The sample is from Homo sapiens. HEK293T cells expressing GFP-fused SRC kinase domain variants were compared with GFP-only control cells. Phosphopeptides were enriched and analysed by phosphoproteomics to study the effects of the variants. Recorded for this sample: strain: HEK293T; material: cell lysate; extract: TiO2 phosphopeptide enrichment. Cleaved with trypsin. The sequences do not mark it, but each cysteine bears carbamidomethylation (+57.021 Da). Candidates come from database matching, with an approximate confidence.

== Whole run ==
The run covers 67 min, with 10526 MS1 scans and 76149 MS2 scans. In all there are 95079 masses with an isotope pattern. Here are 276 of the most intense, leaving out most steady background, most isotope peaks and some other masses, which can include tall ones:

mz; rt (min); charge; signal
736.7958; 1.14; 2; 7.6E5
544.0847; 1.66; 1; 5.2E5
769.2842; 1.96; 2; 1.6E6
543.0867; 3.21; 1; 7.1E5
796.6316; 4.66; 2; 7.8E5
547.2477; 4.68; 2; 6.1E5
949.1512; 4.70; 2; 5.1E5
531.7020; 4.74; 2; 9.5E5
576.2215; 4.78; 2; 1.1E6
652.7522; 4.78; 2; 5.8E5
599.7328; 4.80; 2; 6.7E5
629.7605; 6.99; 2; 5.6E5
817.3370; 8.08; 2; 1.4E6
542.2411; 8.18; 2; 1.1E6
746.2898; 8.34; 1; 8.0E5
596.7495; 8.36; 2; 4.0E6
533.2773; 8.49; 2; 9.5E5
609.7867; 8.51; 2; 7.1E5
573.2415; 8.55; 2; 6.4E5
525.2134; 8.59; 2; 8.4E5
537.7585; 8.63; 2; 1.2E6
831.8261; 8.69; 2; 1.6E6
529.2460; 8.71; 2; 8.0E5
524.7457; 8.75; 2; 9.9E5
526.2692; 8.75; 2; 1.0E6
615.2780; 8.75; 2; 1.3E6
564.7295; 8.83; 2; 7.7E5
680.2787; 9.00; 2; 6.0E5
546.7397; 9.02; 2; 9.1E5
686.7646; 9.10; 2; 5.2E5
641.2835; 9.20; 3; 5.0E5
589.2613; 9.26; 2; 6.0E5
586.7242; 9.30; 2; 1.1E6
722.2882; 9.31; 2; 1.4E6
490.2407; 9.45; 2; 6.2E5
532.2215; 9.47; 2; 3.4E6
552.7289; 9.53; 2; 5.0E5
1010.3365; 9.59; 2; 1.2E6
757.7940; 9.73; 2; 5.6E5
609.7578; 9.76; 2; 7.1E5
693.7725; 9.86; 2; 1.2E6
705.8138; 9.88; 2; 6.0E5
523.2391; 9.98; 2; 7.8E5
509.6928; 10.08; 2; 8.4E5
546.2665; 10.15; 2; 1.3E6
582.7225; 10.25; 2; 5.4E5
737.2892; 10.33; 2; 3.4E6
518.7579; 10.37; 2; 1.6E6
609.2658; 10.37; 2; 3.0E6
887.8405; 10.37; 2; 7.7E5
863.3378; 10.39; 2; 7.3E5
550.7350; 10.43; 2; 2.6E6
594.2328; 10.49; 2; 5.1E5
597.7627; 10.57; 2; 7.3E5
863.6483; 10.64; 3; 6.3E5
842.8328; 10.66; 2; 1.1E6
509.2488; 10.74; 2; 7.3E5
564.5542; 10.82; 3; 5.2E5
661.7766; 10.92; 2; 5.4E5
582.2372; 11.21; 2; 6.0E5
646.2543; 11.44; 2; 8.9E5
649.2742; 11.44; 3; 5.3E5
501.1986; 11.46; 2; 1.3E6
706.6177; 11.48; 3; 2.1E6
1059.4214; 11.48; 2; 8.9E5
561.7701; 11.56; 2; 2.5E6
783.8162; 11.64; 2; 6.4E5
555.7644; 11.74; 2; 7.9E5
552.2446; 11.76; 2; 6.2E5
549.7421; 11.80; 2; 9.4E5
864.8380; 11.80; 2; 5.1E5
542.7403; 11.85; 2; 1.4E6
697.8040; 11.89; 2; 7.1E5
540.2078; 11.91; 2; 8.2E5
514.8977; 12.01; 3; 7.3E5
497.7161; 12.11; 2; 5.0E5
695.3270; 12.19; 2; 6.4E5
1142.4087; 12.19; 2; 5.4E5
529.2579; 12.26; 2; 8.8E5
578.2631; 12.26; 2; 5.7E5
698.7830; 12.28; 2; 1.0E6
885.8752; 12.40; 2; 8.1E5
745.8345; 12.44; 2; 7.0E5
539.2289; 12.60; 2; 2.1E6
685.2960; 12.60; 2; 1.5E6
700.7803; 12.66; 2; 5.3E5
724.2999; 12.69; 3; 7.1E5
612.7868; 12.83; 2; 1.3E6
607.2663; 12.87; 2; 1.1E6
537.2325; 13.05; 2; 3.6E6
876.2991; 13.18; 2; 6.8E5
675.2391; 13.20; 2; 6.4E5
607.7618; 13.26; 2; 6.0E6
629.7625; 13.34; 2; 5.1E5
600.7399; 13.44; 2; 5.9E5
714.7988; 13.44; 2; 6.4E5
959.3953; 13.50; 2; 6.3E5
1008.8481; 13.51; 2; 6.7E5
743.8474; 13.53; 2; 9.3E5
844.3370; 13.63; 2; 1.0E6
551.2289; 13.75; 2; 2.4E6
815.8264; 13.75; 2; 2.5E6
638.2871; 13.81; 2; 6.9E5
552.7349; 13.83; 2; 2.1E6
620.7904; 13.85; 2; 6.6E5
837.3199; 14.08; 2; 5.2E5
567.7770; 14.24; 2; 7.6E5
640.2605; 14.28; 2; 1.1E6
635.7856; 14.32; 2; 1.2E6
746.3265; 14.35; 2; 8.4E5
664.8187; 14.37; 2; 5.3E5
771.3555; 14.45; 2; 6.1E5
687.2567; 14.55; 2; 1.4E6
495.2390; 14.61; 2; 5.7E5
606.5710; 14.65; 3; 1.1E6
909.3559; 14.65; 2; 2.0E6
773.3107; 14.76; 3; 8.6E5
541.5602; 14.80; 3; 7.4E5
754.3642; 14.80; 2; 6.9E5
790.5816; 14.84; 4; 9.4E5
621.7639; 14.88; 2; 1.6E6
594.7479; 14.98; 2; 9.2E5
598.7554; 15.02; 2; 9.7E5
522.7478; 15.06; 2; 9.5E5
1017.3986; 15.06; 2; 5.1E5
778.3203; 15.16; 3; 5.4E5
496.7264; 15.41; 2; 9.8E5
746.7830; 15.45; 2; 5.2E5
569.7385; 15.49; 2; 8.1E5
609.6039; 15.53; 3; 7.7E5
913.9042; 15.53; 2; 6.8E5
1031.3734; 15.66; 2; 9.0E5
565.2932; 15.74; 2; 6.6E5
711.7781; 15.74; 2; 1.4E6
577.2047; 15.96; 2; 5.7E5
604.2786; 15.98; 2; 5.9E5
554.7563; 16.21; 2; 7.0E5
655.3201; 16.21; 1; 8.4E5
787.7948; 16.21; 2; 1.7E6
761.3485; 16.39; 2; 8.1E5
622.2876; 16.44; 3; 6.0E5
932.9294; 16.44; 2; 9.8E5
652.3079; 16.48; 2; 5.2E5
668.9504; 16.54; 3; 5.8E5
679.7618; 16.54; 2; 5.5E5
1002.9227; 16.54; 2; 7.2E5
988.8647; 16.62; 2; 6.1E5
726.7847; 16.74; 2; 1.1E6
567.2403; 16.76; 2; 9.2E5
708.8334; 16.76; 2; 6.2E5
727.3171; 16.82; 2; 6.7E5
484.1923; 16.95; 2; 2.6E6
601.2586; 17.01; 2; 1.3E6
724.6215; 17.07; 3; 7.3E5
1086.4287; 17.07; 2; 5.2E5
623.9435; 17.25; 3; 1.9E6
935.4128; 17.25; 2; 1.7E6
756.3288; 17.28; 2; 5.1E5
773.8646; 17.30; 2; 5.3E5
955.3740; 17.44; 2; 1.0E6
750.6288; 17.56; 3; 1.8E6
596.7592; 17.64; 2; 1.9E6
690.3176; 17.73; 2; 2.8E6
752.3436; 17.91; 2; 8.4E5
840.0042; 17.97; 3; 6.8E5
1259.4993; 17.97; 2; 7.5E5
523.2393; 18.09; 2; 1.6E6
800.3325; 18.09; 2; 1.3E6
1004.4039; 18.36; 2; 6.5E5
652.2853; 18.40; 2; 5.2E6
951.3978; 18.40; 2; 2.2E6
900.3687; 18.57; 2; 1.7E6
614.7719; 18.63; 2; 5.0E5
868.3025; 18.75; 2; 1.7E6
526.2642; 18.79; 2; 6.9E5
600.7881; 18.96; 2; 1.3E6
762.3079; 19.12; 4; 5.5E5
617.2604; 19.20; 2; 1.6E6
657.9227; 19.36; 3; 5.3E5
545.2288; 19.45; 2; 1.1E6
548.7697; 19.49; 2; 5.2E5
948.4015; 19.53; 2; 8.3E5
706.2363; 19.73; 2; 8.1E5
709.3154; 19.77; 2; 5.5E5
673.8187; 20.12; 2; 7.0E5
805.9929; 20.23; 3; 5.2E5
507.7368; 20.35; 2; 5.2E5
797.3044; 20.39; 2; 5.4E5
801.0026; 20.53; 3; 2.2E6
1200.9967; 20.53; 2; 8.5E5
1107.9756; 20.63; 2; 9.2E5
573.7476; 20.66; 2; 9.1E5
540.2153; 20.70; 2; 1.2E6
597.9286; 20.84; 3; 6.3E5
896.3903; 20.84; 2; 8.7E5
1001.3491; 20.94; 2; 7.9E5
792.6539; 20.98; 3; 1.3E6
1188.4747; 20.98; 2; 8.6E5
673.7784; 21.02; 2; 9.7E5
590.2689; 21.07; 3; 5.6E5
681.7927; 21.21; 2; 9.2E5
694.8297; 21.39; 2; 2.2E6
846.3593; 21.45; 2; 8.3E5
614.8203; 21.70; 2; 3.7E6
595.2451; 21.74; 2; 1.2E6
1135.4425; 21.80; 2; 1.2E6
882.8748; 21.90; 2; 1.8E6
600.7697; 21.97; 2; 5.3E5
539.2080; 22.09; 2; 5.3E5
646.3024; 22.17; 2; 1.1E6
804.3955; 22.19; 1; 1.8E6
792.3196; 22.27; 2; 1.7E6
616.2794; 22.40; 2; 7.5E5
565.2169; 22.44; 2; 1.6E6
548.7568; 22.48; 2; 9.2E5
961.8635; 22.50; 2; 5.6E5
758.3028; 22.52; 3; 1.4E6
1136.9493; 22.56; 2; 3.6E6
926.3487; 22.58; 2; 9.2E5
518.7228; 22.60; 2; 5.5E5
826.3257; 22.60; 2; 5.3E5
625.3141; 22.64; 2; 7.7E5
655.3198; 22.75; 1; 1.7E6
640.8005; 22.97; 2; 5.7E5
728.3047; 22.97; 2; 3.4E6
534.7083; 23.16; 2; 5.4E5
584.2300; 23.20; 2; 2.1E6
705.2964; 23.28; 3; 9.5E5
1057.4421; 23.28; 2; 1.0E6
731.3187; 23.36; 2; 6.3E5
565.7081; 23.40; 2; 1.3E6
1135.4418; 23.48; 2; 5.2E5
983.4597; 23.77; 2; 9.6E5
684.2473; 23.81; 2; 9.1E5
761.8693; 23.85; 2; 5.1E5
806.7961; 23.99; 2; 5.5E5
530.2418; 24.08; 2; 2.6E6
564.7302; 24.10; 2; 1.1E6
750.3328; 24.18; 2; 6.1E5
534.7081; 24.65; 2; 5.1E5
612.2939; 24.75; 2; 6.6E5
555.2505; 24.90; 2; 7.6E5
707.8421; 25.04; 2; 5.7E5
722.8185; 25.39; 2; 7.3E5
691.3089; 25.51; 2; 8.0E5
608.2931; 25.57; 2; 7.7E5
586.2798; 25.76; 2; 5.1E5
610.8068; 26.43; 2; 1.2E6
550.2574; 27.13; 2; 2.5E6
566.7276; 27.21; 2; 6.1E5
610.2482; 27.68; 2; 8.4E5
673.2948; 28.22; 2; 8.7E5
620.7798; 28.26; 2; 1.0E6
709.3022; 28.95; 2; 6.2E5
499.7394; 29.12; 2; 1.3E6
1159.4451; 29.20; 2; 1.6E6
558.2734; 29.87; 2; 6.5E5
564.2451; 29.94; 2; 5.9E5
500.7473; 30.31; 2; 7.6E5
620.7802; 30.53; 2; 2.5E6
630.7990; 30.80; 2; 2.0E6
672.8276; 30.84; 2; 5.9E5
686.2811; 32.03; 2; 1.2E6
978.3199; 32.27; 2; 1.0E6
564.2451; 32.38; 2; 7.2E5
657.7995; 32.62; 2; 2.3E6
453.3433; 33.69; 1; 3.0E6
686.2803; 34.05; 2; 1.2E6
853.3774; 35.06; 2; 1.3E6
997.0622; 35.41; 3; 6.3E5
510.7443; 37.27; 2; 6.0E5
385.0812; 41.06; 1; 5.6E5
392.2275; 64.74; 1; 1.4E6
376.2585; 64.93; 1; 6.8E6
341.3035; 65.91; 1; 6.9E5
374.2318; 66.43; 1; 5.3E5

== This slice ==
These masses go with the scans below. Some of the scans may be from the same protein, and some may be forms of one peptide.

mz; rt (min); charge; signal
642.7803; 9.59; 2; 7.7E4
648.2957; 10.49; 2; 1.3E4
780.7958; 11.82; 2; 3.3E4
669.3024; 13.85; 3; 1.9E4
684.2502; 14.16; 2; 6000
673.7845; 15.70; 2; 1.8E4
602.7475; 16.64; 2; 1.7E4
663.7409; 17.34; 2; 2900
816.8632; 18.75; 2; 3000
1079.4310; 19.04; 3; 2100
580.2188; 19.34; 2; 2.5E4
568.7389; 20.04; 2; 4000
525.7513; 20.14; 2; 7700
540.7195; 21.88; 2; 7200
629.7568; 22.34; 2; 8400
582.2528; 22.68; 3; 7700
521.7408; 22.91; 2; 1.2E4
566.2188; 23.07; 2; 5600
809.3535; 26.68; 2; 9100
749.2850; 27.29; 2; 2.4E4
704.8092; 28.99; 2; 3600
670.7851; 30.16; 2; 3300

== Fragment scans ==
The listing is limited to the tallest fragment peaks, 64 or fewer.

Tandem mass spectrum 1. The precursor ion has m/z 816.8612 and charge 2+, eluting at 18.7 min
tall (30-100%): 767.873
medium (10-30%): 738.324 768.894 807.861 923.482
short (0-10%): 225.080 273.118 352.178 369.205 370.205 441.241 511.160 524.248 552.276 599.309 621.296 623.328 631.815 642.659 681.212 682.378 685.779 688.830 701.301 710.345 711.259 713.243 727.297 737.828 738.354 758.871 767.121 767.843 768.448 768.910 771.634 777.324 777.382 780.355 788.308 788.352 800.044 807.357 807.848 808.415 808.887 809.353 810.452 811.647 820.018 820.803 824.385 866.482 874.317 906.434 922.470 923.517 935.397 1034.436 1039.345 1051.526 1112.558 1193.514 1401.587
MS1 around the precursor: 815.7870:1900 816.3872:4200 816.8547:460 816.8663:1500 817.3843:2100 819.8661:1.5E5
Matches: {"GTGGAS(+79.97)AEGGPTGLAHGR": "95%"}
Peak identities:
ion	m/z
b4	273.118
y3-NH3	352.178
y3	369.205
b6	511.160
y14-H3PO4^2	631.815
y16-H3PO4^2	688.830
b16^2	701.301
b10-H3PO4	727.297
y16^2	737.828
y16^2 iso1	738.324
parent-H3PO4^2	767.873
y17^2	788.352
parent-H2O^2	807.848
y10	922.470
y11	1051.526
b16	1401.587

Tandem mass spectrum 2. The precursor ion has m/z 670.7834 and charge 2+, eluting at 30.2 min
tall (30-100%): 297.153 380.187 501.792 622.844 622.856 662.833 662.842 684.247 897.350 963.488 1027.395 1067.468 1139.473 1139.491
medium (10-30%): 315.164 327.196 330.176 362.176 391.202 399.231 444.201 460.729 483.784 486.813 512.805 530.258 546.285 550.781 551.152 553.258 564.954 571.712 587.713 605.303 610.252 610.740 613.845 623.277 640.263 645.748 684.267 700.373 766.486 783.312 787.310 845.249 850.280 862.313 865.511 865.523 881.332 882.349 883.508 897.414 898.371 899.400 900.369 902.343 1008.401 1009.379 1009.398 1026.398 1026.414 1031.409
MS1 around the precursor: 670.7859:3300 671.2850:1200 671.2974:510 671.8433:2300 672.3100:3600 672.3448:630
Matches: {"NSLENVYMY(+79.97)K": "55%", "NSLENVY(+79.97)MYK": "40%"}
The doubt is over which residue is modified.
Peak identities for the leading candidate:
ion	m/z
b3-H2O	297.153
b3	315.164
b4	444.201
y4	684.247
y5	783.312
y6	897.350
y7-H2O	1008.401
y7-NH3	1009.379
y7-H2O iso1	1009.398
y7	1026.398
y8	1139.491

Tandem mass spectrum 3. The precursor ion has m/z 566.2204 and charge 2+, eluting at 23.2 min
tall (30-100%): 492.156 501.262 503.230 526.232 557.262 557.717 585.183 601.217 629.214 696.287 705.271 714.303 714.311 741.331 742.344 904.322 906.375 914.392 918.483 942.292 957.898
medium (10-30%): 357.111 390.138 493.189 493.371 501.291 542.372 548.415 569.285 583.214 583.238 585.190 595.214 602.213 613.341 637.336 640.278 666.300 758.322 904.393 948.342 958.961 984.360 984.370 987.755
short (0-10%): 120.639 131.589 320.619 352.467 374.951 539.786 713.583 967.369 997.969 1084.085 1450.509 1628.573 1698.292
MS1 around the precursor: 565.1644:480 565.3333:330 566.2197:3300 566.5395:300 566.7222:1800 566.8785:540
Matches: {"FY(+79.97)THLY(+79.97)K": "99%"}
Peak identities:
ion	m/z
y2	390.138
b3	492.156
y3	503.230
parent-NH3^2	557.717
a4	601.217
b4	629.214
y4	640.278
y5	741.331
y6	984.360

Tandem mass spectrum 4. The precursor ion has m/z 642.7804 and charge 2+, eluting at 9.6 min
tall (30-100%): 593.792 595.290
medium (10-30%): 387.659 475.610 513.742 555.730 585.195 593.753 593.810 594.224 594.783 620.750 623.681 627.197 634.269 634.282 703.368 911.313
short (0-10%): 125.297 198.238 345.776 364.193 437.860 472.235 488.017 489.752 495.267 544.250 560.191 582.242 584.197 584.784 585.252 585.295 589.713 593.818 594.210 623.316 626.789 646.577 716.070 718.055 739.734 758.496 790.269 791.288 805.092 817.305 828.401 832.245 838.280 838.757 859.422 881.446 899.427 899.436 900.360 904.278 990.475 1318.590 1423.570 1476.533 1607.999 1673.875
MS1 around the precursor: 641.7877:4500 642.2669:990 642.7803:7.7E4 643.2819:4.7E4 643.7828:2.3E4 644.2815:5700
Matches: {"FT(+79.97)PPAESGSPSK": "55%", "something unlisted": "45%"}
Peak identities:
ion	m/z
parent-H3PO4^2	593.792
b5	594.224
parent-NH3^2	634.269
y9	859.422

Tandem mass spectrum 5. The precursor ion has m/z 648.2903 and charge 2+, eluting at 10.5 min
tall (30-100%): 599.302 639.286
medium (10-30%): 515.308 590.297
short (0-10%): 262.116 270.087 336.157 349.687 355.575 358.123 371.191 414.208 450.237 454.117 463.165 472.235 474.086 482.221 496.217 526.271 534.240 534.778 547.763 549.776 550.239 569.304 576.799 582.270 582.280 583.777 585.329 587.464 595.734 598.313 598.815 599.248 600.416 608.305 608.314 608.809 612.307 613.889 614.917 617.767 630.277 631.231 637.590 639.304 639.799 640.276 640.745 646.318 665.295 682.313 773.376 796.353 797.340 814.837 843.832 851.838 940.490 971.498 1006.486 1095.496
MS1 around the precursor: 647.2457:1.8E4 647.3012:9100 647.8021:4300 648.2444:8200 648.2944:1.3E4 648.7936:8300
Matches: {"EQLENS(+79.97)PSRR": "98%"}
Peak identities:
ion	m/z
y6-H3PO4^2	349.687
b3	371.191
y7-H3PO4^2	414.208
b4-H2O	482.221
y4	515.308
y9-H3PO4^2	534.778
y9^2	583.777
parent-H3PO4^2	599.302
parent-H2O^2	639.286
y5-NH3	665.295
y5	682.313
y6	796.353
y8-H3PO4	940.490

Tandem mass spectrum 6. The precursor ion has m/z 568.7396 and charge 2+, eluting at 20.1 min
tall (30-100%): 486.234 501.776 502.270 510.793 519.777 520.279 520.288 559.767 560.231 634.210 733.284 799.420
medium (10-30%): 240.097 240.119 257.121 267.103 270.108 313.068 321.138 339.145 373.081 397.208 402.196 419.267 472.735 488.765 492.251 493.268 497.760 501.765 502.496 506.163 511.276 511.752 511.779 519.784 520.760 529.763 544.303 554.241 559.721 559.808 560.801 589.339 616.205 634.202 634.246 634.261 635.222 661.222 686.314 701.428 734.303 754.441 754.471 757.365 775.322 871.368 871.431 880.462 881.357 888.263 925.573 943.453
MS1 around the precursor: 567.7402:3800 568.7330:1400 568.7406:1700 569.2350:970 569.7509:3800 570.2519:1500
Matches: {"QQFVEY(+79.97)DK": "90%"}
Peak identities:
ion	m/z
b2-NH3	240.097
b2	257.121
b4-NH3	486.234
parent-H2O^2	559.721
parent-NH3^2	560.231
y4-H2O	616.205
y4	634.210
y5	733.284

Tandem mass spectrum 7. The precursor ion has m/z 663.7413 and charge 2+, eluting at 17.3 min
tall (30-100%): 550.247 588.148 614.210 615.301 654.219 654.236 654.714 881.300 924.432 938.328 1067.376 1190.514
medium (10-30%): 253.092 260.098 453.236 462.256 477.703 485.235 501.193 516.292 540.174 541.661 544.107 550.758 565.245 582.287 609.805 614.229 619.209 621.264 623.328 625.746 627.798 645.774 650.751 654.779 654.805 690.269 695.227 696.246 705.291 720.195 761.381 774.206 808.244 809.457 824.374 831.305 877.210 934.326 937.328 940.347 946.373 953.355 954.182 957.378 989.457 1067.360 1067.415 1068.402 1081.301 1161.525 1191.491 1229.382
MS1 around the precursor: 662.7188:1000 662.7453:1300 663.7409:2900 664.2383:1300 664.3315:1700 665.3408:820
Matches: {"VCDSCY(+79.97)DSIK": "80%", "VCDS(+79.97)CYDSIK": "5%"}
The doubt is over which residue is modified.
Peak identities for the leading candidate:
ion	m/z
y4	462.256
y9^2	614.210
y5	705.291
y7-H2O	934.326
y8	1067.376

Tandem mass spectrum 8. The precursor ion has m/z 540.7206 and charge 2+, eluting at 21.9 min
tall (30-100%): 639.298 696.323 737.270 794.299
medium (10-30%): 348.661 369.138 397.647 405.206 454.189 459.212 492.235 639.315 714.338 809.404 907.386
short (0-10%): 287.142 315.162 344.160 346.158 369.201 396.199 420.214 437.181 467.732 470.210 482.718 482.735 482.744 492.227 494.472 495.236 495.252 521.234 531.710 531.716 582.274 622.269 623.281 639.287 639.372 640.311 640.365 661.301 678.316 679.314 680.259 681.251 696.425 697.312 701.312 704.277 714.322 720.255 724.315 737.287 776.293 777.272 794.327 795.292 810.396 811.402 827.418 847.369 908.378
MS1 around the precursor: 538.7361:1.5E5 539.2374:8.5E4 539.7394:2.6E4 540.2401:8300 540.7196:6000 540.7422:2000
Matches: {"(+42.01)-MLGGSGS(+79.97)HGR": "75%", "(+42.01)-MLGGS(+79.97)GSHGR": "25%"}
The doubt is over which residue is modified.
Peak identities for the leading candidate:
ion	m/z
b2	287.142
b3	344.160
y8-H3PO4^2	348.661
y7^2	369.138
y3	369.201
y8^2	397.647
y9-H3PO4^2	405.206
y9^2	454.189
b5-H2O	470.210
y5-H3PO4	495.236
parent-H2O^2	531.710
y6-H3PO4	582.274
y7-H3PO4	639.298
y6	680.259
y8-H3PO4	696.323
y7-NH3	720.255
y7	737.270
y8-H2O	776.293
y8-NH3	777.272
y8	794.299
y9-H3PO4	809.404
y9	907.386

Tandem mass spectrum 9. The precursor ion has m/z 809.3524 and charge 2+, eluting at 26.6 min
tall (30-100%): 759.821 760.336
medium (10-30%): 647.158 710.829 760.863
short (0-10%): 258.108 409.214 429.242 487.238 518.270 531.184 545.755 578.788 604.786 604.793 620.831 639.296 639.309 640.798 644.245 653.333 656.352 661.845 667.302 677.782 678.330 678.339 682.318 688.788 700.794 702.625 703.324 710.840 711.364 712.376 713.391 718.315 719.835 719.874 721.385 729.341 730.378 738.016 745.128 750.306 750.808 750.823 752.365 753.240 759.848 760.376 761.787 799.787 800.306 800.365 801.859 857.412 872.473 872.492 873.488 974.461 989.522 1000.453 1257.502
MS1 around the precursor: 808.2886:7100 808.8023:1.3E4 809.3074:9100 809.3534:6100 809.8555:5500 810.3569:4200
Matches: {"IES(+79.97)PHPVDWNDTK": "90%"}
Peak identities:
ion	m/z
b4-H3PO4	409.214
internal-DWND	531.184
y10^2	604.786
y11-H3PO4^2	639.296
b5	644.245
y6-H2O	760.336
parent-H3PO4^2	760.376
b8-H3PO4	857.412
y8	974.461

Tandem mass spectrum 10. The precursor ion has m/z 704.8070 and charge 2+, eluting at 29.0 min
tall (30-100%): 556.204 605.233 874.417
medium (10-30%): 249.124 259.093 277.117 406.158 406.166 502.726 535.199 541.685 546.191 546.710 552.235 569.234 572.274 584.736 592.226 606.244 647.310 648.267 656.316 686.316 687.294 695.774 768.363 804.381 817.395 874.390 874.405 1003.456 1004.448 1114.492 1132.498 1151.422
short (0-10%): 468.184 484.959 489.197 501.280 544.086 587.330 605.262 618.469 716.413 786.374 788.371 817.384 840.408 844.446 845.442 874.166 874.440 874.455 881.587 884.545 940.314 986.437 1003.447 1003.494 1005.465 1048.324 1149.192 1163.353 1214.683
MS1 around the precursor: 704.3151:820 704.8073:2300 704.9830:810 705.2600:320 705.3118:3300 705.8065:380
Matches: {"EFEEGLVSQY(+79.97)K": "99%"}
Peak identities:
ion	m/z
a2	249.124
b2	277.117
b3	406.158
b4	535.199
b5	592.226
y4	605.233
b6-H2O	687.294
b7-H2O	786.374
b7	804.381
y6	817.384
y7	874.405
y8-NH3	986.437
y8	1003.447
y9-H2O	1114.492
y9	1132.498

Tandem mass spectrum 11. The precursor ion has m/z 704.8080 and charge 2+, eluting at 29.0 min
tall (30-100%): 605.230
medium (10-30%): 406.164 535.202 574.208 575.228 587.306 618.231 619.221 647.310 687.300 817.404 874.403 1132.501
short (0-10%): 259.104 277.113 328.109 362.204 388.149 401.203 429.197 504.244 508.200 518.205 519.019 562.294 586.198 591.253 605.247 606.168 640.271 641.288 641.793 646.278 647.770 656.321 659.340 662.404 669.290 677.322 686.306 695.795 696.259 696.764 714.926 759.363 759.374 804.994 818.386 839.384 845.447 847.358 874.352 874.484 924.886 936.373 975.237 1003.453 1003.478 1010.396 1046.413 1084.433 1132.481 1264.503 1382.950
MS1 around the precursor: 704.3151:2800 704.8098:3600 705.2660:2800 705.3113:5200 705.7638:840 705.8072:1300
The same precursor as scan 10 and at about the same time. The peaks in common include scan 10's b3, b4, y4, y7, y8 and y9.
Matches: {"EFEEGLVSQY(+79.97)K": "99%"}
Peak identities:
ion	m/z
b2-H2O	259.104
b3-H2O	388.149
b3	406.164
y7-NH3^2	429.197
y3	518.205
b4	535.202
b5-H2O	574.208
y4	605.230
b6-H2O	687.300
parent-H2O^2	695.795
y7	874.403
y8	1003.453
y9	1132.501

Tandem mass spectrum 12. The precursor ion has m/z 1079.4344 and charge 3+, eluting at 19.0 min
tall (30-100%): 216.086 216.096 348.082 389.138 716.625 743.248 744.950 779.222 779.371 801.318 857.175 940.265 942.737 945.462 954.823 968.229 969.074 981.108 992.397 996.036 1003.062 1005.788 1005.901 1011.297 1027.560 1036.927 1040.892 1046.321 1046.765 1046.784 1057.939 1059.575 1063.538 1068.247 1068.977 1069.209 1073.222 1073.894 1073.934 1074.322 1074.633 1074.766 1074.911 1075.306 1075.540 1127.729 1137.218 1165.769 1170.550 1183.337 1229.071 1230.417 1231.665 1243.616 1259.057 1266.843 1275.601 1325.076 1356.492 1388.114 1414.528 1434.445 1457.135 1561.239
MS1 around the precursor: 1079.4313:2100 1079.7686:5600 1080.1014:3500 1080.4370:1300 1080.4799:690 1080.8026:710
Matches: none found

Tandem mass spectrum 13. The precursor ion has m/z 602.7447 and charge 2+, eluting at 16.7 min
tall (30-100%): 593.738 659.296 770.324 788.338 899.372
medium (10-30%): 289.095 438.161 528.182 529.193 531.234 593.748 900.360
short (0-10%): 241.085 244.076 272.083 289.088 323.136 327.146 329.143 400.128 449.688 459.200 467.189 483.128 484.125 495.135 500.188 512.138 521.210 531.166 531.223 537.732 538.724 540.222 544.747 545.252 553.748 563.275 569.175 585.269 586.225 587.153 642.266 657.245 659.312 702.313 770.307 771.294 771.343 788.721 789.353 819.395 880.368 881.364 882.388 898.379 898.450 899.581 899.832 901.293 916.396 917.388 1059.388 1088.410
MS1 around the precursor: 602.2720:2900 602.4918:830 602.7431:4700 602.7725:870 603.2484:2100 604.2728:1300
Matches: {"QCQEGAY(+79.97)LR": "99%"}
Peak identities:
ion	m/z
b2	289.095
b3-NH3	400.128
b4-H2O	528.182
y3	531.234
y8^2	538.724
parent-H2O^2	593.738
y5-NH3	642.266
y5	659.296
y6-H2O	770.324
y6	788.338
y7-H2O	898.379
y7-NH3	899.372
y7	916.396
y8-NH3	1059.388

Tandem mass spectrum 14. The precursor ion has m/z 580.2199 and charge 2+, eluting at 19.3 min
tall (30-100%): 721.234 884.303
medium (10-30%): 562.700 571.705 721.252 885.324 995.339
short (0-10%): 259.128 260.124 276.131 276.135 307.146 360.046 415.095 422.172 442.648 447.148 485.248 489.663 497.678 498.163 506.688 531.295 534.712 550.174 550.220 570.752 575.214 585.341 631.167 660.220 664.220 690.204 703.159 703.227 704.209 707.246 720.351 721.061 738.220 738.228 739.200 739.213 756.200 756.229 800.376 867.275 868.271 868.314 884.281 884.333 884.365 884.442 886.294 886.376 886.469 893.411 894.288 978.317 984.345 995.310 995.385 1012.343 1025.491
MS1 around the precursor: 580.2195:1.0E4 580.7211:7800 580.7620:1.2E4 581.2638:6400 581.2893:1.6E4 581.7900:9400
Matches: {"FQYGNY(+79.97)CK": "99%"}
Peak identities:
ion	m/z
b2	276.135
y2	307.146
b3-NH3	422.172
y6^2	442.648
y7-NH3^2	498.163
y7^2	506.688
y3	550.174
parent-NH3^2	571.705
y4	664.220
y5-NH3	704.209
y5	721.234
y6-NH3	867.275
y6	884.303
b7-H2O	995.310
y7-NH3	995.339
y7	1012.343

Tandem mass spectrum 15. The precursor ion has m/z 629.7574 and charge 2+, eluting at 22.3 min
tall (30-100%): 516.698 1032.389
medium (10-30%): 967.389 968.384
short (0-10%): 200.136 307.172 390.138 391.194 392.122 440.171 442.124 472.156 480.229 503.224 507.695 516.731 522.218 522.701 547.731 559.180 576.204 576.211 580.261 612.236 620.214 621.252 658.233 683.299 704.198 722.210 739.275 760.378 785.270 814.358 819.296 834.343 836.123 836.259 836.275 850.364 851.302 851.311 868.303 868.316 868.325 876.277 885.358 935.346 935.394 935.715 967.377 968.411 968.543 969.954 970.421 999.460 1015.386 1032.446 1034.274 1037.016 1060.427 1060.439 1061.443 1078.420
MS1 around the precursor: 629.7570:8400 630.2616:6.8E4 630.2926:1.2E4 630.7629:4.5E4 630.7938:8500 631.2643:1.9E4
Matches: {"YQVEYDAY(+79.97)K": "90%"}
Peak identities:
ion	m/z
y2	390.138
b3	391.194
y4-NH3	559.180
y4	576.204
parent-NH3^2	621.252
b5	683.299
y5	739.275
y6-NH3	851.302
y6	868.316
y7	967.377
y8-NH3	1078.420

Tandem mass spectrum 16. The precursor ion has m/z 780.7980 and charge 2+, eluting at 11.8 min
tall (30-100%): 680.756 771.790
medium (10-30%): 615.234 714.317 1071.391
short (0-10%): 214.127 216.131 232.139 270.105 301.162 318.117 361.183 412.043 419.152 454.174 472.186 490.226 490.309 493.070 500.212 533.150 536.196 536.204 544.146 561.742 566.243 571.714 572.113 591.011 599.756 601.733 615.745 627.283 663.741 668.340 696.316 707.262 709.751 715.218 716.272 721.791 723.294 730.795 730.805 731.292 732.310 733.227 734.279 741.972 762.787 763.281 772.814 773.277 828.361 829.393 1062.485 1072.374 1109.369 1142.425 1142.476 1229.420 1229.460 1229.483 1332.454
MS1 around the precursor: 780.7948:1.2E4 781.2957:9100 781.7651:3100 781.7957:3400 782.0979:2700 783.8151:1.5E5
Matches: {"EAMSAY(+79.97)NSHEEGR": "99%"}
Peak identities:
ion	m/z
y2	232.139
y3	361.183
b5-H2O	472.186
y4	490.226
internal-MSAY(+79.97)	533.150
y8^2	536.196
y9^2	571.714
y10^2	615.234
y5	627.283
y11^2	680.756
y12-H2O^2	707.262
y6	714.317
b6-H2O	715.218
y12^2	716.272
b6	733.227
parent-H2O^2	771.790
y7	828.361
y8	1071.391
y9	1142.425
y10	1229.460

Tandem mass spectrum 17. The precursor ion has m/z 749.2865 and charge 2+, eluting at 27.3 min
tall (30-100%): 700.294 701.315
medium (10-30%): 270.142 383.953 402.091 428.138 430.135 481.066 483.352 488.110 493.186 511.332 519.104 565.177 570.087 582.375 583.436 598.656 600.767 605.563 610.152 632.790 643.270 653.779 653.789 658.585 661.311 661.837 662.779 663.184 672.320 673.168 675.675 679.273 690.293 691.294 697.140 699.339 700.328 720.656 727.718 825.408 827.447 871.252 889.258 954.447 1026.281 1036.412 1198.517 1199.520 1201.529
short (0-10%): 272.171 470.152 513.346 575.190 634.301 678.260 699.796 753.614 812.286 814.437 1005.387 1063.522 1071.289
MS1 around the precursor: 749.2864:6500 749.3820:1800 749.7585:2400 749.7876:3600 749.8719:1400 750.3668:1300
Matches: {"RGIAIAY(+79.97)EDEGS(+79.97)G": "99%"}
Peak identities:
ion	m/z
internal-Y(+79.97)ED	488.110
b5	511.332
y6-H3PO4	575.190
b6	582.375
b12-H3PO4^2	662.779
y6	673.168
parent-H3PO4^2	700.294
b7	825.408
y8-H3PO4	889.258
b8	954.447
b10	1198.517
b10 iso1	1199.520

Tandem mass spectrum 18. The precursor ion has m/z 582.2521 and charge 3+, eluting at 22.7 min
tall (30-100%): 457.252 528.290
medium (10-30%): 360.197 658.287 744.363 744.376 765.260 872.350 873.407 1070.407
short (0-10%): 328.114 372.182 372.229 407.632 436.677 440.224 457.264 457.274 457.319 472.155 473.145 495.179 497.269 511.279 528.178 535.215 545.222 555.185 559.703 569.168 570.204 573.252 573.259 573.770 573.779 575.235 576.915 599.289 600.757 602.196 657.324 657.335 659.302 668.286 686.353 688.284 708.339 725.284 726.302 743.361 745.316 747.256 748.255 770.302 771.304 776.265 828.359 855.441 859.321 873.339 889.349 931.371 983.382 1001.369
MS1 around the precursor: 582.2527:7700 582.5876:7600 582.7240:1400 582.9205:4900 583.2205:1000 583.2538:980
Matches: {"VEY(+79.97)TLGEESEAPGQR": "98%"}
Peak identities:
ion	m/z
y3	360.197
y4-NH3	440.224
y4	457.252
b3	472.155
y5	528.290
b4-H2O	555.185
y6	657.335
b6-H2O	725.284
y7	744.363
b7	872.350
y8	873.407
b8-H2O	983.382
b8	1001.369
b9-H2O	1070.407

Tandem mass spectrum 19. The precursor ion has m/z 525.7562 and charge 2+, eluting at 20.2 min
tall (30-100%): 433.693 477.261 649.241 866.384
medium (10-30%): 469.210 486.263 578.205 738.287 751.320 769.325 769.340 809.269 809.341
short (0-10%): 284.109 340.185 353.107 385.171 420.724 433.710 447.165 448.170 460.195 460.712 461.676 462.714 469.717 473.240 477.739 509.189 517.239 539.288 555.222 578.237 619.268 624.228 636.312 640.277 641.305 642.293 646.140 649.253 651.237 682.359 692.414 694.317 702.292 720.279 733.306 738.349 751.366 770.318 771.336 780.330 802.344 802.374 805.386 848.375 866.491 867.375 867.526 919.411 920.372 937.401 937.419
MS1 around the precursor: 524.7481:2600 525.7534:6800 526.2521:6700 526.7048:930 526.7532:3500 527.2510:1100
Matches: {"IAPELY(+79.97)HK": "98%"}
Peak identities:
ion	m/z
internal-PEL	340.185
y5^2	385.171
y6^2	433.693
y7^2	469.210
y3-H2O	509.189
parent-NH3^2	517.239
y4	640.277
y5-H2O	751.320
y5	769.325
y6-H2O	848.375
y6	866.384
y7-H2O	919.411
y7	937.419

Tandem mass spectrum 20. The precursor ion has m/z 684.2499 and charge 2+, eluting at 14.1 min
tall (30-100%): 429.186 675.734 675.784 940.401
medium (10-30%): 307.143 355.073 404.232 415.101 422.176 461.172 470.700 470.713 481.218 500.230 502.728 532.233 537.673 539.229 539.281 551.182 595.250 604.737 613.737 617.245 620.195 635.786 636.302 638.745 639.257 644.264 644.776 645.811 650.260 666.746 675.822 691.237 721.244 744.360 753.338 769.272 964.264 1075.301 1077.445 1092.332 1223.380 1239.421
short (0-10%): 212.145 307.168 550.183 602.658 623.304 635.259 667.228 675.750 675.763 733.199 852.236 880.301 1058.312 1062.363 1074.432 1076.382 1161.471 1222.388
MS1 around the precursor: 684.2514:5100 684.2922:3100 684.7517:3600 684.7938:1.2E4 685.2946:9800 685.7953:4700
Against scan 14, this peptide measures about 208.06 Da heavier. Recurring here: that scan's y2, y3 and y5.
Matches: {"KFQY(+79.97)GNY(+79.97)CK": "99%"}
Peak identities:
ion	m/z
y2	307.143
b3	404.232
y3	550.183
y8^2	620.195
parent-H3PO4^2	635.259
parent-NH3^2	675.734
y5	721.244
y6	964.264
y7-NH3	1075.301
y7	1092.332
y8-NH3	1222.388
y8	1239.421

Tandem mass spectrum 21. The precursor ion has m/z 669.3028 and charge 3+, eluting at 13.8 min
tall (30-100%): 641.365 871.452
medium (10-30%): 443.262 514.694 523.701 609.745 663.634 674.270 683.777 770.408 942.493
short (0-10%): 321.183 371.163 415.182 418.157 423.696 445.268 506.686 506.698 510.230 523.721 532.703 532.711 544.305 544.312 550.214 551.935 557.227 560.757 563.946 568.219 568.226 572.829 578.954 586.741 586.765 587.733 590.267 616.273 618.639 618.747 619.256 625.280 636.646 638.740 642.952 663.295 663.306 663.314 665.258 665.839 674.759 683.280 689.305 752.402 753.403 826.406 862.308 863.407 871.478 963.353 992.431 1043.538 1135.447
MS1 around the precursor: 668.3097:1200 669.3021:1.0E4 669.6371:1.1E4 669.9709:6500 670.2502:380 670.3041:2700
Matches: {"SST(+79.97)PSHGQTTATEPTPAQK": "30%", "SS(+79.97)TPSHGQTTATEPTPAQK": "20%", "SSTPS(+79.97)HGQTTATEPTPAQK": "20%", "S(+79.97)STPSHGQTTATEPTPAQK": "20%"}
The doubt is over which residue is modified.
Peak identities for the leading candidate:
ion	m/z
y6^2	321.183
y4	443.262
b10-H2O^2	523.701
b10^2	532.703
y5	544.312
b11^2	568.226
b12-H2O^2	609.745
b12^2	618.747
parent-H3PO4^3	636.646
y6	641.365
parent-H2O^3	663.295
parent-NH3^3	663.634
b13-H2O^2	674.270
b13-NH3^2	674.759
b13^2	683.280
y7-H2O	752.402
y7	770.408
b8	862.308
y8	871.452
y9	942.493
b9	963.353
y10	1043.538
b11	1135.447

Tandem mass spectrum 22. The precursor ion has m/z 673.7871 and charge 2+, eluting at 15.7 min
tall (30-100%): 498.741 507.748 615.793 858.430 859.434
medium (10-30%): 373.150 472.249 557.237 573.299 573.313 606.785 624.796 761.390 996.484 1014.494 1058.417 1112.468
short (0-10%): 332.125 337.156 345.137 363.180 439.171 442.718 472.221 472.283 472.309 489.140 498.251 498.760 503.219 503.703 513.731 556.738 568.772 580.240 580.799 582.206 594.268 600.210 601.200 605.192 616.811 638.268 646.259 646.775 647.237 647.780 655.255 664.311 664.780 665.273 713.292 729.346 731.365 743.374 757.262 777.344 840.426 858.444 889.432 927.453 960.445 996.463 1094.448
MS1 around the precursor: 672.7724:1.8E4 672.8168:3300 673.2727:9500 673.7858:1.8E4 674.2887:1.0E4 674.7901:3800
Matches: {"AYSS(+79.97)PSTTPEAR": "95%", "AYS(+79.97)SPSTTPEAR": "5%"}
The doubt is over which residue is modified.
Peak identities for the leading candidate:
ion	m/z
y4	472.249
b4	489.140
y10-H3PO4^2	507.748
y10^2	556.738
y5	573.299
parent-H3PO4^2	624.796
y11^2	638.268
parent-H2O^2	664.780
parent-NH3^2	665.273
y7-H2O	743.374
y7	761.390
b8-H3PO4	777.344
y8-H2O	840.426
y8	858.430
y9-H3PO4	927.453
y10-H3PO4	1014.494
y10-H2O	1094.448
y10	1112.468

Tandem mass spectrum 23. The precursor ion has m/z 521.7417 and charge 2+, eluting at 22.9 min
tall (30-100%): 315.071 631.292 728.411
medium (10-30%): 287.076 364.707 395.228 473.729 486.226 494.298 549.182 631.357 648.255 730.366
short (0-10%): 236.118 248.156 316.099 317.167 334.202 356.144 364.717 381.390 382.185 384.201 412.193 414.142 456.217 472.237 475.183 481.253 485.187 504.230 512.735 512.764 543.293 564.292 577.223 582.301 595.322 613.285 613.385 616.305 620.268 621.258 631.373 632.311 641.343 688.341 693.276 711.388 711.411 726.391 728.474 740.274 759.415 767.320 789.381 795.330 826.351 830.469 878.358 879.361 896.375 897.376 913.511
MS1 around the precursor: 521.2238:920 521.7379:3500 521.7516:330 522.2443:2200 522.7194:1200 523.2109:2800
Matches: {"AY(+79.97)PHVFTK": "99%"}
Peak identities:
ion	m/z
y2	248.156
a2	287.076
b2	315.071
y6^2	364.707
internal-HVF	384.201
y3	395.228
internal-PHVF	481.253
y7^2	486.226
y4	494.298
parent-H2O^2	512.735
b4	549.182
internal-PHVFT	582.301
y5	631.357
b5	648.255
y6-NH3	711.388
y6	728.411
b6	795.330
b7-H2O	878.358
b7-H2O iso1	879.361
b7	896.375

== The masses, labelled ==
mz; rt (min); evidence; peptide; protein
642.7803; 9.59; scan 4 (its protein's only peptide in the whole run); FT(+79.97)PPAESGSPSK (uncertain); RAPH1, if the peptide is right (rests on one peptide)
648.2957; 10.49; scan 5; EQLENS(+79.97)PSRR; CCNT1
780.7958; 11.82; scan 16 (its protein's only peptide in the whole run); EAMSAY(+79.97)NSHEEGR; AGL (rests on one peptide)
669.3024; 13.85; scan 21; SST(+79.97)PSHGQTTATEPTPAQK (site uncertain); BCL9
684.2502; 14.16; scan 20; KFQY(+79.97)GNY(+79.97)CK; MEPCE
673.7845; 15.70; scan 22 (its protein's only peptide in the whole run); AYSS(+79.97)PSTTPEAR (site uncertain); SAMD4A (rests on one peptide)
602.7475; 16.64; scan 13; QCQEGAY(+79.97)LR; EXOC5
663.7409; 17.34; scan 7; VCDSCY(+79.97)DSIK (site uncertain); WDFY1
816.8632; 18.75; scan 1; GTGGAS(+79.97)AEGGPTGLAHGR; ZNF503
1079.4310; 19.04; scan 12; no label; -
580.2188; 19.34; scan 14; FQYGNY(+79.97)CK; MEPCE
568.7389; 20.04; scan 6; QQFVEY(+79.97)DK; RCN2
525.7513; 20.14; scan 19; IAPELY(+79.97)HK; KARS1
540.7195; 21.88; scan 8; (+42.01)-MLGGSGS(+79.97)HGR (site uncertain); CALD1
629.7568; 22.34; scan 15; YQVEYDAY(+79.97)K; TMEM11
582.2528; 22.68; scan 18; VEY(+79.97)TLGEESEAPGQR; EIF4G1
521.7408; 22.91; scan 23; AY(+79.97)PHVFTK; UQCRQ
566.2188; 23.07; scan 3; FY(+79.97)THLY(+79.97)K; NOC3L
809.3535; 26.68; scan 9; IES(+79.97)PHPVDWNDTK; DHX36
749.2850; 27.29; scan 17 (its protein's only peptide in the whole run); RGIAIAY(+79.97)EDEGS(+79.97)G; DPH2 (rests on one peptide)
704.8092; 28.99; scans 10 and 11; EFEEGLVSQY(+79.97)K; NOC3L
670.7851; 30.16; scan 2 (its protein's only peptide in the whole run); NSLENVYMY(+79.97)K (site uncertain); BCLAF3 (rests on one peptide)

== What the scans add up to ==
- Scans 3, 10 and 11: 2 peptides of Nucleolar complex protein 3 homolog (NOC3L, Q8WTT2). These scans cover residues 296-306 and 580-586 of its 800 residues.
- Scans 14 and 20: 2 peptides of 7SK snRNA methylphosphate capping enzyme (MEPCE, Q7L2J0). These scans cover residues 412-420 of its 689 residues.